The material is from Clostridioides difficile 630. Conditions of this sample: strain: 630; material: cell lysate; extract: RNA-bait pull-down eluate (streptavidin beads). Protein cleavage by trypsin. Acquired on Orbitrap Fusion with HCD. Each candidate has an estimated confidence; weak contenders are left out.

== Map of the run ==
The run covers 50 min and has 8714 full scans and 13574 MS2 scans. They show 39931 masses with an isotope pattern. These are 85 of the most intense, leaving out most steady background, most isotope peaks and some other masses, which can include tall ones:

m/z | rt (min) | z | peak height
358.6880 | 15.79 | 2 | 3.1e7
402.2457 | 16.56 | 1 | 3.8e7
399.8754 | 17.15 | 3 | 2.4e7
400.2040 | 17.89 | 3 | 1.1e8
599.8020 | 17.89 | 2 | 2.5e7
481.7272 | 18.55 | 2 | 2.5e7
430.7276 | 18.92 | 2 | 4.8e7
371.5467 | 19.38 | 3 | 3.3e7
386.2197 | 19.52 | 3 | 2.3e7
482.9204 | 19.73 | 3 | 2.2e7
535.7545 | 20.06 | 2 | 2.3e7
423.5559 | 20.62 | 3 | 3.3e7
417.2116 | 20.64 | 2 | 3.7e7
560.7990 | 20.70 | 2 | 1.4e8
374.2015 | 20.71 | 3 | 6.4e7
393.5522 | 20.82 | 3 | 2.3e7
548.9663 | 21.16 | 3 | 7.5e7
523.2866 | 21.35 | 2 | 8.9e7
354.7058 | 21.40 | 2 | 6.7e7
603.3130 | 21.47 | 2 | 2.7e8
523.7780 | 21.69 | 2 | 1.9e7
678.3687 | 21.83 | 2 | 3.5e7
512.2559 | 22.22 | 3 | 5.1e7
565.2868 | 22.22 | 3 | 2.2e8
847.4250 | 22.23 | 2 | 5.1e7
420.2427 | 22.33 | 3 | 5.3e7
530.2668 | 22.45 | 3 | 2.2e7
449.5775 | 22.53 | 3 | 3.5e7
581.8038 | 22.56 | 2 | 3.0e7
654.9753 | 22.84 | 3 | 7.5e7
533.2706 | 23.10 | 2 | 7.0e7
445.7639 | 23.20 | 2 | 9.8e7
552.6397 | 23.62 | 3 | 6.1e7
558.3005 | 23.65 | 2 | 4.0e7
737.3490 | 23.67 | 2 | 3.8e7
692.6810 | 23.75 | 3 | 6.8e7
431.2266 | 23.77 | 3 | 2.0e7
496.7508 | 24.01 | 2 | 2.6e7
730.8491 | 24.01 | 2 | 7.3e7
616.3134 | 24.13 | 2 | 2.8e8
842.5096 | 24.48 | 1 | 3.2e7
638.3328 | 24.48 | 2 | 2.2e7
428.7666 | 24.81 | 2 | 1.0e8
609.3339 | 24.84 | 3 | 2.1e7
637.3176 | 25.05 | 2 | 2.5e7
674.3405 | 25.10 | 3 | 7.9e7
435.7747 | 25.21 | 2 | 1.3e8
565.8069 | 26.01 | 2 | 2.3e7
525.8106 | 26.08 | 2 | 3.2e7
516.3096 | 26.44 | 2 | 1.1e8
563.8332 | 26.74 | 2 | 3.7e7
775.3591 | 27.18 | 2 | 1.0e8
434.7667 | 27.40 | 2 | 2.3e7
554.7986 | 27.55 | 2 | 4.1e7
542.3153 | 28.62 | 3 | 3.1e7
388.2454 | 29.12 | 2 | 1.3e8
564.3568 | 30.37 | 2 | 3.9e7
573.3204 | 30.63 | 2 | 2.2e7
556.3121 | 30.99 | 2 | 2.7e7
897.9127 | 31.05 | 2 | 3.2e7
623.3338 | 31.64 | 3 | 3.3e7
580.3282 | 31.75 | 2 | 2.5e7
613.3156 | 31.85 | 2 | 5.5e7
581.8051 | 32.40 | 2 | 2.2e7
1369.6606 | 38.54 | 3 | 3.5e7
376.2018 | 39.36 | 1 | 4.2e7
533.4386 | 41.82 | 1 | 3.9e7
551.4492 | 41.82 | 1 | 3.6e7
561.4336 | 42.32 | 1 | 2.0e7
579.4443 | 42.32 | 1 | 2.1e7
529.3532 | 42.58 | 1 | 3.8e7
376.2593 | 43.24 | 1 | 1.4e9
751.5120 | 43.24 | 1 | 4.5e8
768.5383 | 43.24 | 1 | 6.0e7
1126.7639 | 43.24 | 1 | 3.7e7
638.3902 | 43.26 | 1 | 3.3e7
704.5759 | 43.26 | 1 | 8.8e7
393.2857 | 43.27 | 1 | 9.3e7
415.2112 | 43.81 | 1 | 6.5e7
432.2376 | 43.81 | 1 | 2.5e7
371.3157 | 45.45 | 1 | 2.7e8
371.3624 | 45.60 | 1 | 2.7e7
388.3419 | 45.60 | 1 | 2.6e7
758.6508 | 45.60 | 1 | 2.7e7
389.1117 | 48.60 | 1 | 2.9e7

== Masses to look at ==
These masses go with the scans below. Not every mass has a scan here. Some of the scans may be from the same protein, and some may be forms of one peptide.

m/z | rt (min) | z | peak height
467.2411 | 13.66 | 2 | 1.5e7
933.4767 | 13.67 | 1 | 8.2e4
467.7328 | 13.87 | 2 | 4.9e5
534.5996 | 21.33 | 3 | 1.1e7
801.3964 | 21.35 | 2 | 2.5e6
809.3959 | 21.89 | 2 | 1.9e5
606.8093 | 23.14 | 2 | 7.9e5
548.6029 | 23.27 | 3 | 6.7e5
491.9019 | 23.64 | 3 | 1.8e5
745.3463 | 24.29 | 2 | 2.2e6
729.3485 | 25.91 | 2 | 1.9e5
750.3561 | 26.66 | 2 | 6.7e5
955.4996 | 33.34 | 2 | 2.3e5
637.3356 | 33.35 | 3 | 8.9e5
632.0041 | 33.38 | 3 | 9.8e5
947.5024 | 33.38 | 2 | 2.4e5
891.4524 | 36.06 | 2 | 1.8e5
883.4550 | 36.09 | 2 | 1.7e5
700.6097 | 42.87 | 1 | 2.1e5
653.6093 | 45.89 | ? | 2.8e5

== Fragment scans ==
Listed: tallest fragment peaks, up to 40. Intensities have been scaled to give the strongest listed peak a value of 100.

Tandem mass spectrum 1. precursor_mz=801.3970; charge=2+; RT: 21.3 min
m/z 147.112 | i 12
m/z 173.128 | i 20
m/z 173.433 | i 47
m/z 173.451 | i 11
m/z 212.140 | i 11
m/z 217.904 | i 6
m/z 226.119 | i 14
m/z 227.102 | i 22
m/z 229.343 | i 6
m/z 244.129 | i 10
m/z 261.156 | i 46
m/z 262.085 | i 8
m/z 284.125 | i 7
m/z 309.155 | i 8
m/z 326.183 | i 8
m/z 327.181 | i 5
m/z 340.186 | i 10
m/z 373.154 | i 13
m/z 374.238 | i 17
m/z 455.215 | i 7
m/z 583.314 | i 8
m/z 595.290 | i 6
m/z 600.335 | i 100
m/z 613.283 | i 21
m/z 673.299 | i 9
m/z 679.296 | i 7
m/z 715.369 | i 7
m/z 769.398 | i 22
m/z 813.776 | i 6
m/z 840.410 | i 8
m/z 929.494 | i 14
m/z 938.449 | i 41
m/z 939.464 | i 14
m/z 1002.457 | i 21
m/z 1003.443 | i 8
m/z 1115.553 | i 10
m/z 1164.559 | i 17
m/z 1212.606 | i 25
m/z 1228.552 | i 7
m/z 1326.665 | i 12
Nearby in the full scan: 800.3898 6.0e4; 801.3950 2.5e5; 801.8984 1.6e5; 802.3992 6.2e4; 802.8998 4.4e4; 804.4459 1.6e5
Best hit: KM(+15.99)NPGELTDPEINK
How sure: firm, 99%
Also possible: none in contention
Fragment ions: 147.112 y1; 212.140 b2-64; 227.102 PE internal; 244.129 y2-17; 261.156 y2; 262.085 M(+15.99)N internal; 284.125 PGE internal; 326.183 b3-64; 340.186 PEI internal; 373.154 b3-17; 374.238 y3; 455.215 DPEI internal; 583.314 y5-17; 600.335 y5; 613.283 PGELTD internal; 673.299 b6; 715.369 y6; 769.398 p-64^2; 929.494 y8; 1002.457 b9; 1115.553 y10; 1164.559 b11-64; 1212.606 y11; 1228.552 b11; 1326.665 y12

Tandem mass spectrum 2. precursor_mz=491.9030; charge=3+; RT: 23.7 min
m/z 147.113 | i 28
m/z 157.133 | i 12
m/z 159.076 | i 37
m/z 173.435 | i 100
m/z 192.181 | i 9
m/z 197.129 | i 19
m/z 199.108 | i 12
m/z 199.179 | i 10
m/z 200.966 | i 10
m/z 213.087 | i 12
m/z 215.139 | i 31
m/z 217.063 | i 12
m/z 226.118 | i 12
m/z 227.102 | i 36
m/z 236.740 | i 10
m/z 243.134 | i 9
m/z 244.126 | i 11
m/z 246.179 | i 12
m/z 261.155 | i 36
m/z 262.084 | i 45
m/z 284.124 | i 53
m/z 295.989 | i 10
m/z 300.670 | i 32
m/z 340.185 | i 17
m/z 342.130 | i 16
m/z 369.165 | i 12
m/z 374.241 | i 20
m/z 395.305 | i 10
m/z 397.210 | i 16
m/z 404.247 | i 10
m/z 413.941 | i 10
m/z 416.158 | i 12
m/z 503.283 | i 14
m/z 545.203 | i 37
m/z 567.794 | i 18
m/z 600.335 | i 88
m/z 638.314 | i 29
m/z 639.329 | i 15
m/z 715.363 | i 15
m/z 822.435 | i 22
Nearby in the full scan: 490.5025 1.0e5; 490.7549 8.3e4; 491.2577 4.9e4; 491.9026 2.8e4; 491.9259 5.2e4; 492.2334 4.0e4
Compared with scan 1, this peptide measures about 128.09 Da lighter. Shared peaks include scan 1's y1, y2, y3, y5 and y6. Shifted by that mass: scan 1's b6 to 545.203 (b5 here).
Best hit: M(+15.99)NPGELTDPEINK
How sure: firm, 99%
Also possible: none in contention
Fragment ions: 147.113 y1; 244.126 y2-17; 261.155 y2; 262.084 b2; 284.124 PGE internal; 300.670 y5^2; 340.185 PEI internal; 342.130 DPE internal; 374.241 y3; 397.210 PGEL internal; 416.158 b4; 503.283 y4; 545.203 b5; 600.335 y5; 715.363 y6

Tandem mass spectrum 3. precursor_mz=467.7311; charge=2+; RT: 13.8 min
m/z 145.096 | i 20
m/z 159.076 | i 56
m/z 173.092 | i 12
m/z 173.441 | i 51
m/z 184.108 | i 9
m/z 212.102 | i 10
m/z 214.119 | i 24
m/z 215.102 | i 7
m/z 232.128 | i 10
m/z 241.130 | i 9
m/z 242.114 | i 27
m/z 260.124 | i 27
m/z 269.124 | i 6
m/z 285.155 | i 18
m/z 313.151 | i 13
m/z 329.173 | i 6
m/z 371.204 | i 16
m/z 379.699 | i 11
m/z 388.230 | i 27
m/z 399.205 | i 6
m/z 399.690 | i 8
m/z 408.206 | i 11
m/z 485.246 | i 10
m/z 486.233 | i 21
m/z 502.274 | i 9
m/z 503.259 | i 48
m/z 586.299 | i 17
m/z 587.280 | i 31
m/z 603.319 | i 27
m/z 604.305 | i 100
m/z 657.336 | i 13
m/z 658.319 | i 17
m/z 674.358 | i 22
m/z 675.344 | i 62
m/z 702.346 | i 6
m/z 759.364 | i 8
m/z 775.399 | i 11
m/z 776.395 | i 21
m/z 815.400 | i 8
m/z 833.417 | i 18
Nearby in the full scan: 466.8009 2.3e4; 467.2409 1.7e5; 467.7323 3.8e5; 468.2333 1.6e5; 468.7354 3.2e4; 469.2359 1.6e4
Best hit: TGTATN(+0.98)RVN
How sure: firm, 98%
Also possible: none in contention
Fragment ions: 145.096 TA-28 internal; 159.076 b2; 173.092 TA internal; 214.119 y2-18; 215.102 y2-17; 232.128 y2; 242.114 b3-18; 260.124 b3; 313.151 b4-18; 329.173 y6-18^2; 371.204 y3-17; 379.699 y7-18^2; 388.230 y3; 408.206 y8-18^2; 485.246 y4-18; 486.233 y4-17; 503.259 y4; 586.299 y5-18; 587.280 y5-17; 604.305 y5; 657.336 y6-18; 658.319 y6-17; 675.344 y6; 759.364 y7-17; 776.395 y7; 815.400 y8-18; 833.417 y8

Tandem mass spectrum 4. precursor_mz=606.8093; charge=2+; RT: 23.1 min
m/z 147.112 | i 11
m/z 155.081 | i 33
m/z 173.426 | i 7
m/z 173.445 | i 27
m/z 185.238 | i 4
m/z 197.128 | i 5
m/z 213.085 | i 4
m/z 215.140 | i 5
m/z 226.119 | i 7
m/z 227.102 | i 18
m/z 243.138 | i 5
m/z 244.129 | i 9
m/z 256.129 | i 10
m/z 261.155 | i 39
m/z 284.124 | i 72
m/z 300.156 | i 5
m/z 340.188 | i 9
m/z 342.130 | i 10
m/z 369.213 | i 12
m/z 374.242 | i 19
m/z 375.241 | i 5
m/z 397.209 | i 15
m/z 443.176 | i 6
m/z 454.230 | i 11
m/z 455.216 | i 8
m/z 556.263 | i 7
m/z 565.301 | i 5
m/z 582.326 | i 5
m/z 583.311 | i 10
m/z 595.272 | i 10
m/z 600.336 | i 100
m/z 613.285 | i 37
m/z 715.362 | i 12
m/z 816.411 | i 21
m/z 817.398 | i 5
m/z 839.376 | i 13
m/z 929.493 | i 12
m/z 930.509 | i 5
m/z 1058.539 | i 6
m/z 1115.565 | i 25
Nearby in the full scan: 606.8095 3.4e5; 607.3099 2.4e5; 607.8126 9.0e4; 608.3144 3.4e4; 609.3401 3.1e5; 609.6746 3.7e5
Compared with scan 2, this peptide measures about 261.08 Da lighter. The peaks in common include scan 2's y1, y2, y3, y5 and y6. Moved by the same mass: scan 2's b5 to 284.124 (b3 here).
Best hit: PGELTDPEINK
How sure: firm, 99%
Also possible: none in contention
Fragment ions: 147.112 y1; 155.081 b2; 197.128 LT-18 internal; 213.085 DP internal; 215.140 LT internal; 227.102 PE internal; 244.129 y2-17; 256.129 a3; 261.155 y2; 284.124 b3; 300.156 GEL internal; 340.188 PEI internal; 342.130 DPE internal; 369.213 a4; 374.242 y3; 397.209 b4; 443.176 TDPE internal; 454.230 PEIN internal; 455.216 DPEI internal; 582.326 y5-18; 583.311 y5-17; 595.272 b6-18; 600.336 y5; 613.285 b6; 715.362 y6; 816.411 y7; 839.376 b8; 929.493 y8; 1058.539 y9; 1115.565 y10

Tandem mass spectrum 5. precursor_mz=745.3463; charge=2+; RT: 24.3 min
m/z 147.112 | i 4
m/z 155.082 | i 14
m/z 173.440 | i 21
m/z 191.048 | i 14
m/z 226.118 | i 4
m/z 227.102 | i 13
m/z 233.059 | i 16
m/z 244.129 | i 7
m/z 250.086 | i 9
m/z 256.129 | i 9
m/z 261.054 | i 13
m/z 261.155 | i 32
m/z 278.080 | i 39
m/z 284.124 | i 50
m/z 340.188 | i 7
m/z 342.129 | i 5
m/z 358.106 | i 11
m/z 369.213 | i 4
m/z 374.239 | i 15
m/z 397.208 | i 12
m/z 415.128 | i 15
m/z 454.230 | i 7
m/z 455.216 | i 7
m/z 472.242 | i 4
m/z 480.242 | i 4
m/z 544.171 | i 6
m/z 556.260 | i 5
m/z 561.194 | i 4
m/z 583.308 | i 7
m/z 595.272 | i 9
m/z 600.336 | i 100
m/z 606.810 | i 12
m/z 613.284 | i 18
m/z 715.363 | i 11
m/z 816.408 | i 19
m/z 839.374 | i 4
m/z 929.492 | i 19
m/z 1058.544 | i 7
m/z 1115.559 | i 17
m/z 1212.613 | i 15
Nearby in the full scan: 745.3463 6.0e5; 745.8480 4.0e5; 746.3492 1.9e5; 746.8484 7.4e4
Against scan 2, the neutral mass is about 15.99 Da heavier. The peaks in common include that scan's y1, y2, y3, y5 and y6. Shifted by that mass: that scan's b2 to 278.080, b5 to 561.194.
Best hit: M(+31.99)NPGELTDPEINK
How sure: good, 90%
Also possible: none in contention
Fragment ions: 147.112 y1; 155.082 PG internal; 227.102 PE internal; 244.129 y2-17; 250.086 a2; 261.054 b2-17; 261.155 y2; 278.080 b2; 284.124 PGE internal; 340.188 PEI internal; 342.129 DPE internal; 358.106 b3-17; 374.239 y3; 397.208 PGEL internal; 415.128 b4-17; 454.230 PEIN internal; 455.216 DPEI internal; 544.171 b5-17; 561.194 b5; 583.308 y5-17; 600.336 y5; 606.810 y11^2; 613.284 PGELTD internal; 715.363 y6; 816.408 y7; 929.492 y8; 1058.544 y9; 1115.559 y10; 1212.613 y11

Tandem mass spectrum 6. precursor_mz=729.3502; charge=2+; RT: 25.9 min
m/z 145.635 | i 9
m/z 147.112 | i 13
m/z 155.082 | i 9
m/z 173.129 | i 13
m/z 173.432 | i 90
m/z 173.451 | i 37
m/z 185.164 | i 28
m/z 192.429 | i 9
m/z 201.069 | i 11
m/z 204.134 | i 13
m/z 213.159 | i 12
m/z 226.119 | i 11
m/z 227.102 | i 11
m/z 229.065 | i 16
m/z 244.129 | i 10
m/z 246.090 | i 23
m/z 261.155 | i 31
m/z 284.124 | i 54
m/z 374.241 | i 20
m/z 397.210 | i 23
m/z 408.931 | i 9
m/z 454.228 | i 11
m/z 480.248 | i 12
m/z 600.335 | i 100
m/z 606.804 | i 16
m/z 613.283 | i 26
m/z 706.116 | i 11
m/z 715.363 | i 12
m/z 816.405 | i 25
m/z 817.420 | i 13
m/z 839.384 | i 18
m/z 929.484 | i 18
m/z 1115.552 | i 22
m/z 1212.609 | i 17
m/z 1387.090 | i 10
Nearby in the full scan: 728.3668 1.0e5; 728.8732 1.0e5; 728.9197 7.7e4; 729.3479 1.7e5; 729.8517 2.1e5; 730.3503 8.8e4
Compared with scan 2, this peptide measures about 16.00 Da lighter. The peaks in common include that scan's y1, y2, y3, y5 and y6. Shifted by that mass: scan 2's b2 to 246.090.
Best hit: MNPGELTDPEINK
How sure: firm, 99%
Also possible: none in contention
Fragment ions: 147.112 y1; 155.082 PG internal; 227.102 PE internal; 229.065 b2-17; 244.129 y2-17; 246.090 b2; 261.155 y2; 284.124 PGE internal; 374.241 y3; 397.210 PGEL internal; 454.228 PEIN internal; 600.335 y5; 606.804 y11^2; 613.283 PGELTD internal; 715.363 y6; 816.405 y7; 929.484 y8; 1115.552 y10; 1212.609 y11

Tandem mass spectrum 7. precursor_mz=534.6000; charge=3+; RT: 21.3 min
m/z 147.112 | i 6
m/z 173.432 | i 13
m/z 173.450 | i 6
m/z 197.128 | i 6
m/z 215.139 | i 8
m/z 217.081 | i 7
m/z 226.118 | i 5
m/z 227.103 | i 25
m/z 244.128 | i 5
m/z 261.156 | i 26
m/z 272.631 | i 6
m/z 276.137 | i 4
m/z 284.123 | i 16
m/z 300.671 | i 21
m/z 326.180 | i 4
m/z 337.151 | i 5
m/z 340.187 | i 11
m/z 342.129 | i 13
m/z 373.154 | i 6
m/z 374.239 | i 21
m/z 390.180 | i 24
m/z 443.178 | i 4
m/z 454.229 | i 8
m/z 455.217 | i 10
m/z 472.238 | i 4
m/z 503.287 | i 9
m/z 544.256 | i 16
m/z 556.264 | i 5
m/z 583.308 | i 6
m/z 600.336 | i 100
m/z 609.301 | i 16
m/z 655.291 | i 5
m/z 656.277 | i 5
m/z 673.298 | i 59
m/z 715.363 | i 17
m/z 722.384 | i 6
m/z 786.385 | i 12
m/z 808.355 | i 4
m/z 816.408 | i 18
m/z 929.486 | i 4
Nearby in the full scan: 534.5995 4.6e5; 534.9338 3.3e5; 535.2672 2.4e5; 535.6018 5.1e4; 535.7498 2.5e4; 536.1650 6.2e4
The same neutral mass as scan 1, in a different charge state and at about the same time. Shared peaks include scan 1's b6, y1, y2, y3, y5, y6 and y8.
Best hit: KM(+15.99)NPGELTDPEINK
How sure: firm, 99%
Also possible: none in contention
Fragment ions: 147.112 y1; 197.128 LT-18 internal; 215.139 LT internal; 217.081 TD internal; 227.103 PE internal; 244.128 y2-17; 261.156 y2; 272.631 b5^2; 276.137 b2; 284.123 PGE internal; 300.671 y5^2; 326.180 b3-64; 337.151 b6^2; 340.187 PEI internal; 342.129 DPE internal; 373.154 b3-17; 374.239 y3; 390.180 b3; 443.178 TDPE internal; 454.229 PEIN internal; 455.217 DPEI internal; 503.287 y4; 544.256 b5; 583.308 y5-17; 600.336 y5; 609.301 b6-64; 655.291 b6-18; 656.277 b6-17; 673.298 b6; 715.363 y6; 722.384 b7-64; 786.385 b7; 816.408 y7; 929.486 y8

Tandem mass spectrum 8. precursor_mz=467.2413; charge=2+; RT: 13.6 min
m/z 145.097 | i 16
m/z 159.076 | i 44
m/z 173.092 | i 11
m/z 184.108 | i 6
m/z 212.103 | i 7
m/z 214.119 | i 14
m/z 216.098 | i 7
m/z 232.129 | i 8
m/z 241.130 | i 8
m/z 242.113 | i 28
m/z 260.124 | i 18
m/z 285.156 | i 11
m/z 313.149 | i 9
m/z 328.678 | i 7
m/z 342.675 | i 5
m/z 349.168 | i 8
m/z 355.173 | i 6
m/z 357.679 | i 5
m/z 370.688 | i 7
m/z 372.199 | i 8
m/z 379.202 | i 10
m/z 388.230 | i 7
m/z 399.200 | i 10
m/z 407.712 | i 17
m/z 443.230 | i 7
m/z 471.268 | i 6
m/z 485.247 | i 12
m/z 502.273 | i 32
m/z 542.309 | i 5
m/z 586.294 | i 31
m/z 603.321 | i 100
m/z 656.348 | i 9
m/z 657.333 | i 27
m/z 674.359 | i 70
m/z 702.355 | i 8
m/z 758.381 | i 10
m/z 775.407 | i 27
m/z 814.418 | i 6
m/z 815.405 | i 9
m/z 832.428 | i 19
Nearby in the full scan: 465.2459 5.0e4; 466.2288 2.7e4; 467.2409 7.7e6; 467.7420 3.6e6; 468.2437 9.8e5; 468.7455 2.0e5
Relative to scan 3, the neutral mass is about 0.98 Da lighter. The peaks in common include that scan's b2, b3, y2 and y3. Shifted by that mass: scan 3's y4 to 502.273, y5 to 603.321, y6 to 674.359, y7 to 775.407, y8 to 832.428.
Best hit: TGTATNRVN
How sure: firm, 99%
Also possible: none in contention
Fragment ions: 145.097 TA-28 internal; 159.076 b2; 173.092 TA internal; 214.119 y2-18; 216.098 TN internal; 232.129 y2; 242.113 b3-18; 260.124 b3; 313.149 b4-18; 328.678 y6-18^2; 342.675 b7-18^2; 372.199 TNR internal; 379.202 y7-18^2; 388.230 y3; 407.712 y8-18^2; 471.268 TNRV internal; 485.247 y4-17; 502.273 y4; 586.294 y5-17; 603.321 y5; 656.348 y6-18; 657.333 y6-17; 674.359 y6; 702.355 b7; 758.381 y7-17; 775.407 y7; 814.418 y8-18; 815.405 y8-17; 832.428 y8

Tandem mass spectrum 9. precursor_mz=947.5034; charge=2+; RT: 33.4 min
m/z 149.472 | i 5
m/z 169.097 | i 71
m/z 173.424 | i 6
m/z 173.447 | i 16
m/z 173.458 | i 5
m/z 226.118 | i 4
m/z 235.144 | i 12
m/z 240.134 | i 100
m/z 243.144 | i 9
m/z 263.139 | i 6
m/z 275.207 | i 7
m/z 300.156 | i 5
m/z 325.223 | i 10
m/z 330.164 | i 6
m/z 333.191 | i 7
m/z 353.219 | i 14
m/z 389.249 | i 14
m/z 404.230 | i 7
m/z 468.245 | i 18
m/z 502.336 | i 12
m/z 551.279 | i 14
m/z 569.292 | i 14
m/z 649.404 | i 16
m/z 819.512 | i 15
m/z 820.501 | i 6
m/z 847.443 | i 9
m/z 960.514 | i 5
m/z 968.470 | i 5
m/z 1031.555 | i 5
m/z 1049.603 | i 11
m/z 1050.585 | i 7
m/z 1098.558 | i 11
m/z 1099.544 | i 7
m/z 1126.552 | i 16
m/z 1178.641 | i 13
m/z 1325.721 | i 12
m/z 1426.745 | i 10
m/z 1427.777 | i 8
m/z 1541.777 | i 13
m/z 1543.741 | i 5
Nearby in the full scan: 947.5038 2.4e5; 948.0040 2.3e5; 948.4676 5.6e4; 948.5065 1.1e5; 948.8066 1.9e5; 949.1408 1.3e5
Best hit: (+26.02)-AAALDTFETEGLFLNKK
How sure: good, 90%
Also possible: none in contention
Fragment ions: 169.097 b2; 240.134 b3; 243.144 NK internal; 275.207 y2; 300.156 ALD internal; 325.223 a4; 330.164 LDT internal; 353.219 b4; 389.249 y3; 468.245 b5; 502.336 y4; 551.279 b6-18; 569.292 b6; 649.404 y5; 819.512 y7; 1049.603 y9; 1178.641 y10; 1325.721 y11; 1426.745 y12; 1541.777 y13

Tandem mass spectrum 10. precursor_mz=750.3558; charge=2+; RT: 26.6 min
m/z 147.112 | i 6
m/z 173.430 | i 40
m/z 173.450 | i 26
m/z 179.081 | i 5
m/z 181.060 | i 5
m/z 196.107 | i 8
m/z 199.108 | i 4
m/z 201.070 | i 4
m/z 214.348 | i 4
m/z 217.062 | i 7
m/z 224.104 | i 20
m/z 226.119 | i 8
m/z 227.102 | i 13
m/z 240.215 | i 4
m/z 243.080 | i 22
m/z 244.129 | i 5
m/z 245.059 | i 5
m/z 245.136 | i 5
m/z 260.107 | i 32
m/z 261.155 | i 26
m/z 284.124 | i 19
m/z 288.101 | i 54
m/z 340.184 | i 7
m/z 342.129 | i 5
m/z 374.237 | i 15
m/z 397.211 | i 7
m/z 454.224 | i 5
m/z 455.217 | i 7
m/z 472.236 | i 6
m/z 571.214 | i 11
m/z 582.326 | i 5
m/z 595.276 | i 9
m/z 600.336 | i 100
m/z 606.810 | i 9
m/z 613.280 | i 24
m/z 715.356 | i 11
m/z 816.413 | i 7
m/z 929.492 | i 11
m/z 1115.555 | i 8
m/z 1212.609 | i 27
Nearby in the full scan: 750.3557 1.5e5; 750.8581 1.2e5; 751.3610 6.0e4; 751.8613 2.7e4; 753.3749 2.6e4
Relative to scan 2, the neutral mass is about 26.01 Da heavier. Shared peaks include that scan's y1, y2, y3, y5 and y6. Moved by the same mass: scan 2's b2 to 288.101, b5 to 571.214.
Best hit: (+26.02)-M(+15.99)NPGELTDPEINK
How sure: good, 90%
Also possible: none in contention
Fragment ions: 147.112 y1; 199.108 PE-28 internal; 224.104 b2-64; 227.102 PE internal; 244.129 y2-17; 260.107 a2; 261.155 y2; 284.124 PGE internal; 288.101 b2; 340.184 PEI internal; 342.129 DPE internal; 374.237 y3; 571.214 b5; 582.326 y5-18; 600.336 y5; 606.810 y11^2; 613.280 PGELTD internal; 715.356 y6; 816.413 y7; 929.492 y8; 1115.555 y10; 1212.609 y11

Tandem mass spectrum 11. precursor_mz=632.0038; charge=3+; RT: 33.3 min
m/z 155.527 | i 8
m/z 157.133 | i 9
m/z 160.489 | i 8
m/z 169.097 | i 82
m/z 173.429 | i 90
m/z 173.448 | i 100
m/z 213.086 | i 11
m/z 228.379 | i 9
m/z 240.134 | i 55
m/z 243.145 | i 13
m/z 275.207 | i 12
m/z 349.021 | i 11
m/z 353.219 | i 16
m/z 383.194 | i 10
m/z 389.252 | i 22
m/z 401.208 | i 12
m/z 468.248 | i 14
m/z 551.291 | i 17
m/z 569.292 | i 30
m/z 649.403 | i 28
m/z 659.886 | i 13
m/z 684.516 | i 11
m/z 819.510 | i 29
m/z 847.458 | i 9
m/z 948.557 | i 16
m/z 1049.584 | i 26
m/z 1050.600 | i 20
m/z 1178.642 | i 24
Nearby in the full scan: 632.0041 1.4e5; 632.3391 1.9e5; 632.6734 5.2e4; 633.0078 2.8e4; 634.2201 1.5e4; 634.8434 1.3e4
The same neutral mass as scan 9, at another charge and at about the same time. Recurring here: that scan's b4, b5, b6, y2, y3, y5, y7 and y10.
Best hit: (+26.02)-AAALDTFETEGLFLNKK
How sure: good, 90%
Also possible: none in contention
Fragment ions: 169.097 b2; 240.134 b3; 243.145 NK internal; 275.207 y2; 353.219 b4; 389.252 y3; 468.248 b5; 569.292 b6; 649.403 y5; 819.510 y7; 948.557 y8; 1178.642 y10

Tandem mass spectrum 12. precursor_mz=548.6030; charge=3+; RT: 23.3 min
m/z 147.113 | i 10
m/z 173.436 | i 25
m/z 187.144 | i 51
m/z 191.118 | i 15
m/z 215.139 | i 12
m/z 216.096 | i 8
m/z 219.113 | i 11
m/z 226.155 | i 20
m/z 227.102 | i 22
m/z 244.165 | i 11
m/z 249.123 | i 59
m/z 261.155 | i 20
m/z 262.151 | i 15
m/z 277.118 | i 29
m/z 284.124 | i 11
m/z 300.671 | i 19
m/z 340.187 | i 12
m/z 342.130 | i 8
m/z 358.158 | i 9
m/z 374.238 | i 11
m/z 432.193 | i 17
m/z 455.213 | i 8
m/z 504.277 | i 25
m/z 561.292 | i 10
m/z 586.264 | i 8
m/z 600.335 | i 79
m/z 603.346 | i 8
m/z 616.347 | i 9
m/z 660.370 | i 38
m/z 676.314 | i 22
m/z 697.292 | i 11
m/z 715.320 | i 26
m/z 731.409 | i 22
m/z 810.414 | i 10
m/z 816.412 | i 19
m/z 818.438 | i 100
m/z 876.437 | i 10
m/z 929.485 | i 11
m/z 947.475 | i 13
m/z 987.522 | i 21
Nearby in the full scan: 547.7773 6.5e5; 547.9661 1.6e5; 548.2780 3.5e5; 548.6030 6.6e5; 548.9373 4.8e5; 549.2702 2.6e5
Relative to scan 1, the neutral mass is about 42.01 Da heavier. Shared peaks include that scan's y1, y2, y3, y5 and y8.
Best hit: (+42.01)-KM(+15.99)NPGELTDPEINK
How sure: fair, 80%
Also possible: (+42.01)-KMNP(+15.99)GELTDPEINK - speculative, 5%
Fragment ions for the first candidate: 147.113 y1; 261.155 y2; 284.124 PGE internal; 300.671 y5^2; 340.187 PEI internal; 342.130 DPE internal; 358.158 b6^2; 374.238 y3; 432.193 b3; 455.213 DPEI internal; 586.264 b5; 600.335 y5; 697.292 b6-18; 816.412 y7; 929.485 y8

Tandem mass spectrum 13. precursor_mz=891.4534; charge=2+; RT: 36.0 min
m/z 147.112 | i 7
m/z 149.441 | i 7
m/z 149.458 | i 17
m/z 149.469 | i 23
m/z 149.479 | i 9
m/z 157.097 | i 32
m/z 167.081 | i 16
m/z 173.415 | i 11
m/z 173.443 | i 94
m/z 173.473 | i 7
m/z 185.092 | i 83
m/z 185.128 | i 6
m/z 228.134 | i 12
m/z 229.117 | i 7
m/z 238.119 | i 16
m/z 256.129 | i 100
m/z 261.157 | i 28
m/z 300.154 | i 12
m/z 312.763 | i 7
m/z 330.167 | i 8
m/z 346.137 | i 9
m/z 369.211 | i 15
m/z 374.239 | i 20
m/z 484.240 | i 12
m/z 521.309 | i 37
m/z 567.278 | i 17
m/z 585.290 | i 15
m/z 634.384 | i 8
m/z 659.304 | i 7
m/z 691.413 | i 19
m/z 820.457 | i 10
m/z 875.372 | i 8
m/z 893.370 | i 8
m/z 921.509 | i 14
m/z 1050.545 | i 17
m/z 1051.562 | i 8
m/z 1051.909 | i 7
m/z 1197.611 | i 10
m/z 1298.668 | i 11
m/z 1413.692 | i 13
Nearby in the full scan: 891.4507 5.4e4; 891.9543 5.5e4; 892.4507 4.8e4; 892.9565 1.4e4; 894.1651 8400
Best hit: (+42.01)-AAALDTFETEGLFLNK
How sure: good, 85%
Also possible: none in contention
Fragment ions: 147.112 y1; 157.097 a2; 167.081 b2-18; 185.092 b2; 185.128 AL internal; 228.134 a3; 229.117 LD internal; 238.119 b3-18; 256.129 b3; 261.157 y2; 300.154 ALD internal; 330.167 LDT internal; 369.211 b4; 374.239 y3; 484.240 b5; 521.309 y4; 567.278 b6-18; 585.290 b6; 634.384 y5; 691.413 y6; 820.457 y7; 921.509 y8; 1050.545 y9; 1197.611 y10; 1298.668 y11; 1413.692 y12

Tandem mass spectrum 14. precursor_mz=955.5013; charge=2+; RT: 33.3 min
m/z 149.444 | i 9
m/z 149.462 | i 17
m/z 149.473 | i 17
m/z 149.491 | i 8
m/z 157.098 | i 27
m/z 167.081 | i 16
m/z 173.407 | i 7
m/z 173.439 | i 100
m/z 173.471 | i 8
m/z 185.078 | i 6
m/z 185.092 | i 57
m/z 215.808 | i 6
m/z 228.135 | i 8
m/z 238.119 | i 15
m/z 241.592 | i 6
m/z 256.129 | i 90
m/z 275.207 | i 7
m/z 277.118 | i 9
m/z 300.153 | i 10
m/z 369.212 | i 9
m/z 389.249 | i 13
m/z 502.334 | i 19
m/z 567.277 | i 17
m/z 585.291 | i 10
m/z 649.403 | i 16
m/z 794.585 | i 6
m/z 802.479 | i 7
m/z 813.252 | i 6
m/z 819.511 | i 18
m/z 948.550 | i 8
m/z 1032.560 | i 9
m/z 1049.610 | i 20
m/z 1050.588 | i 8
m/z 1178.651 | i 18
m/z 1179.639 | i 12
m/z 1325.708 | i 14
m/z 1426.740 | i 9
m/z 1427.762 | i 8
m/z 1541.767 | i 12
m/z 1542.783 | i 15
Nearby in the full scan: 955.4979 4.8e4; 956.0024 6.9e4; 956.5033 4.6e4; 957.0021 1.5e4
Against scan 13, this peptide measures about 128.10 Da heavier. Recurring here: scan 13's b2, b3, b4 and b6. Moved by the same mass: that scan's y1 to 275.207 (y2 here), y2 to 389.249 (y3 here), y3 to 502.334 (y4 here), y4 to 649.403 (y5 here), y6 to 819.511 (y7 here).
Best hit: (+42.01)-AAALDTFETEGLFLNKK
How sure: good, 85%
Also possible: none in contention
Fragment ions: 157.098 a2; 167.081 b2-18; 185.092 b2; 228.135 a3; 238.119 b3-18; 256.129 b3; 275.207 y2; 277.118 FE internal; 300.153 ALD internal; 369.212 b4; 389.249 y3; 502.334 y4; 567.277 b6-18; 585.291 b6; 649.403 y5; 802.479 y7-17; 819.511 y7; 948.550 y8; 1032.560 y9-17; 1049.610 y9; 1178.651 y10; 1325.708 y11; 1426.740 y12; 1541.767 y13; 1542.783 y13+i

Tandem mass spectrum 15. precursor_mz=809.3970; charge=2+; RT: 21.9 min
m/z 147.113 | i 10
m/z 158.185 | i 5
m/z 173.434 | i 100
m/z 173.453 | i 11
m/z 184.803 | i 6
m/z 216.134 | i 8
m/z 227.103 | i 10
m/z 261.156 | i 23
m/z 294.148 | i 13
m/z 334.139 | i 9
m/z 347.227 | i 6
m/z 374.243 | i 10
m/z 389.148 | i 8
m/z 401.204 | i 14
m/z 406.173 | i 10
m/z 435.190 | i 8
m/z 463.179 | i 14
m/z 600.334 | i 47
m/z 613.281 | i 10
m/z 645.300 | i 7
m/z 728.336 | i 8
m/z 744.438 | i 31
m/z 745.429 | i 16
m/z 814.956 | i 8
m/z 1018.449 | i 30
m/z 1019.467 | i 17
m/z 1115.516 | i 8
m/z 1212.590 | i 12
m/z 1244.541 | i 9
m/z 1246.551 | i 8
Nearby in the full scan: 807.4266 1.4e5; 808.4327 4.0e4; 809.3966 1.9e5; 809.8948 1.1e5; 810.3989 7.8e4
Best hit: KM(+31.99)NPGELTDPEINK
How sure: tentative, 40%
Also possible: none in contention
Fragment ions: 147.113 y1; 261.156 y2; 374.243 y3; 389.148 b3-17; 401.204 GELT internal; 406.173 b3; 600.334 y5; 613.281 PGELTD internal; 1018.449 b9; 1115.516 b10; 1212.590 y11; 1244.541 b11

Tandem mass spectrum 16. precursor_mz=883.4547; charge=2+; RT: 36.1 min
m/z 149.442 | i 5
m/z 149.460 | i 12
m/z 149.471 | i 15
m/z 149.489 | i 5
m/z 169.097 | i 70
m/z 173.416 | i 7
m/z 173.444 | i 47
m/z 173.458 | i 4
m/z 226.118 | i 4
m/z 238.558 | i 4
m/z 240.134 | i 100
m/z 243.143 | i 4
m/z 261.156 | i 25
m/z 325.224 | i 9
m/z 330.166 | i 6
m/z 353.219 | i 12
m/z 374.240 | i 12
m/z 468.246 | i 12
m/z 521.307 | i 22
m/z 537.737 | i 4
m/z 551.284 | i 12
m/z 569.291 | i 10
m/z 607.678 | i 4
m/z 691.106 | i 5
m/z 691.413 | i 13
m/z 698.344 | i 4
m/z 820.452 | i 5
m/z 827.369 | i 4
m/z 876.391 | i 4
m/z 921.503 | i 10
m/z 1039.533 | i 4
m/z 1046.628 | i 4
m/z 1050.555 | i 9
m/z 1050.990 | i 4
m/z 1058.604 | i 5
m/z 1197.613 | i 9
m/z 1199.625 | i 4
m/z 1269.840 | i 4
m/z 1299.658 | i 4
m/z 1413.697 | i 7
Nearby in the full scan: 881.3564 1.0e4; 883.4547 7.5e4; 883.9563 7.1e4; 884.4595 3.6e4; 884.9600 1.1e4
Relative to scan 11, this peptide measures about 128.09 Da lighter. The peaks in common include scan 11's b2, b3, b4, b5 and b6. Moved by the same mass: scan 11's y3 to 261.156 (y2 here), y5 to 521.307 (y4 here), y7 to 691.413 (y6 here), y8 to 820.452 (y7 here), y10 to 1050.555 (y9 here).
Best hit: (+26.02)-AAALDTFETEGLFLNK
How sure: good, 90%
Also possible: none in contention
Fragment ions: 169.097 b2; 240.134 b3; 243.143 y2-18; 261.156 y2; 325.224 a4; 330.166 LDT internal; 353.219 b4; 374.240 y3; 468.246 b5; 521.307 y4; 551.284 b6-18; 569.291 b6; 691.413 y6; 698.344 b7-18; 820.452 y7; 921.503 y8; 1050.555 y9; 1197.613 y10; 1413.697 y12

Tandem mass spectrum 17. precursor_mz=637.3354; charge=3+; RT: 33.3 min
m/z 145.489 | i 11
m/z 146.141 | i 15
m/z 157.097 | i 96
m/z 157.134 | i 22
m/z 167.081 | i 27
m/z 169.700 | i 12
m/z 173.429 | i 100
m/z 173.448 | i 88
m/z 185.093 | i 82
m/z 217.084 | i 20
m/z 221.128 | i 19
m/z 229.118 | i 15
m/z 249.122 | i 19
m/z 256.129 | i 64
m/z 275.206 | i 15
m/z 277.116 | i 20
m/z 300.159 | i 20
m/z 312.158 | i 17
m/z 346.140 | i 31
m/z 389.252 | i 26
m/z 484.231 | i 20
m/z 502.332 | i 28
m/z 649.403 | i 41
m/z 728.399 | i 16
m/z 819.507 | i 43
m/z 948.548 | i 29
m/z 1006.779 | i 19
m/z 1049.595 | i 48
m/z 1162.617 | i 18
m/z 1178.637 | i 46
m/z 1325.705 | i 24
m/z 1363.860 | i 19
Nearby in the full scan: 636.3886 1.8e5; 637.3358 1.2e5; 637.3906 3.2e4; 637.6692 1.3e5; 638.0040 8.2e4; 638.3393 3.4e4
Same neutral mass as scan 14, at another charge and at about the same time. Recurring here: scan 14's y3, y4, y5, y7, y8, y9, y10 and y11.
Best hit: (+42.01)-AAALDTFETEGLFLNKK
How sure: good, 85%
Also possible: none in contention
Fragment ions: 157.097 a2; 167.081 b2-18; 185.093 b2; 221.128 TF-28 internal; 229.118 LD internal; 249.122 TF internal; 256.129 b3; 275.206 y2; 277.116 FE internal; 389.252 y3; 484.231 b5; 502.332 y4; 649.403 y5; 819.507 y7; 948.548 y8; 1049.595 y9; 1178.637 y10; 1325.705 y11

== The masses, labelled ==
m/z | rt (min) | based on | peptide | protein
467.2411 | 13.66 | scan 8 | TGTATNRVN | ldhA
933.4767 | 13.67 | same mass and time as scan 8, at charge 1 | TGTATNRVN | ldhA
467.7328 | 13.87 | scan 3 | TGTATN(+0.98)RVN | ldhA
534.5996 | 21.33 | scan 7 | KM(+15.99)NPGELTDPEINK | ldhA
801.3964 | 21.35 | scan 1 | KM(+15.99)NPGELTDPEINK | ldhA
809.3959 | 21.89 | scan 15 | KM(+31.99)NPGELTDPEINK (only a guess) | ldhA, if the peptide is right
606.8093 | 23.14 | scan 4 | PGELTDPEINK | ldhA
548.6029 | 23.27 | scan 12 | (+42.01)-KM(+15.99)NPGELTDPEINK (site uncertain) | ldhA
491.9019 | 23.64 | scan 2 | M(+15.99)NPGELTDPEINK | ldhA
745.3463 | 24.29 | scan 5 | M(+31.99)NPGELTDPEINK | ldhA
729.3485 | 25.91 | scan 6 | MNPGELTDPEINK | ldhA
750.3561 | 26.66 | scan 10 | (+26.02)-M(+15.99)NPGELTDPEINK | ldhA
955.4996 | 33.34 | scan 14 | (+42.01)-AAALDTFETEGLFLNKK | ldhA
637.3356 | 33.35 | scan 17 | (+42.01)-AAALDTFETEGLFLNKK | ldhA
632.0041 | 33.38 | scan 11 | (+26.02)-AAALDTFETEGLFLNKK | ldhA
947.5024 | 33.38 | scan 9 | (+26.02)-AAALDTFETEGLFLNKK | ldhA
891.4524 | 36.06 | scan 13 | (+42.01)-AAALDTFETEGLFLNK | ldhA
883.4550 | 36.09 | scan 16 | (+26.02)-AAALDTFETEGLFLNK | ldhA
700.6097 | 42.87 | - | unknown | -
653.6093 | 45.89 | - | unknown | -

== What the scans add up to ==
- Scans 1, 2, 3, 4, 5, 6, 7, 8, 9, 10, 11, 12, 13, 14, 16 and 17: 6 peptides of D-2-hydroxyacid dehydrogenase (NAD(+)) (ldhA, Q5U922). These scans cover residues 257-286 and 324-332 of its 332 residues. Scan 15 may belong here too.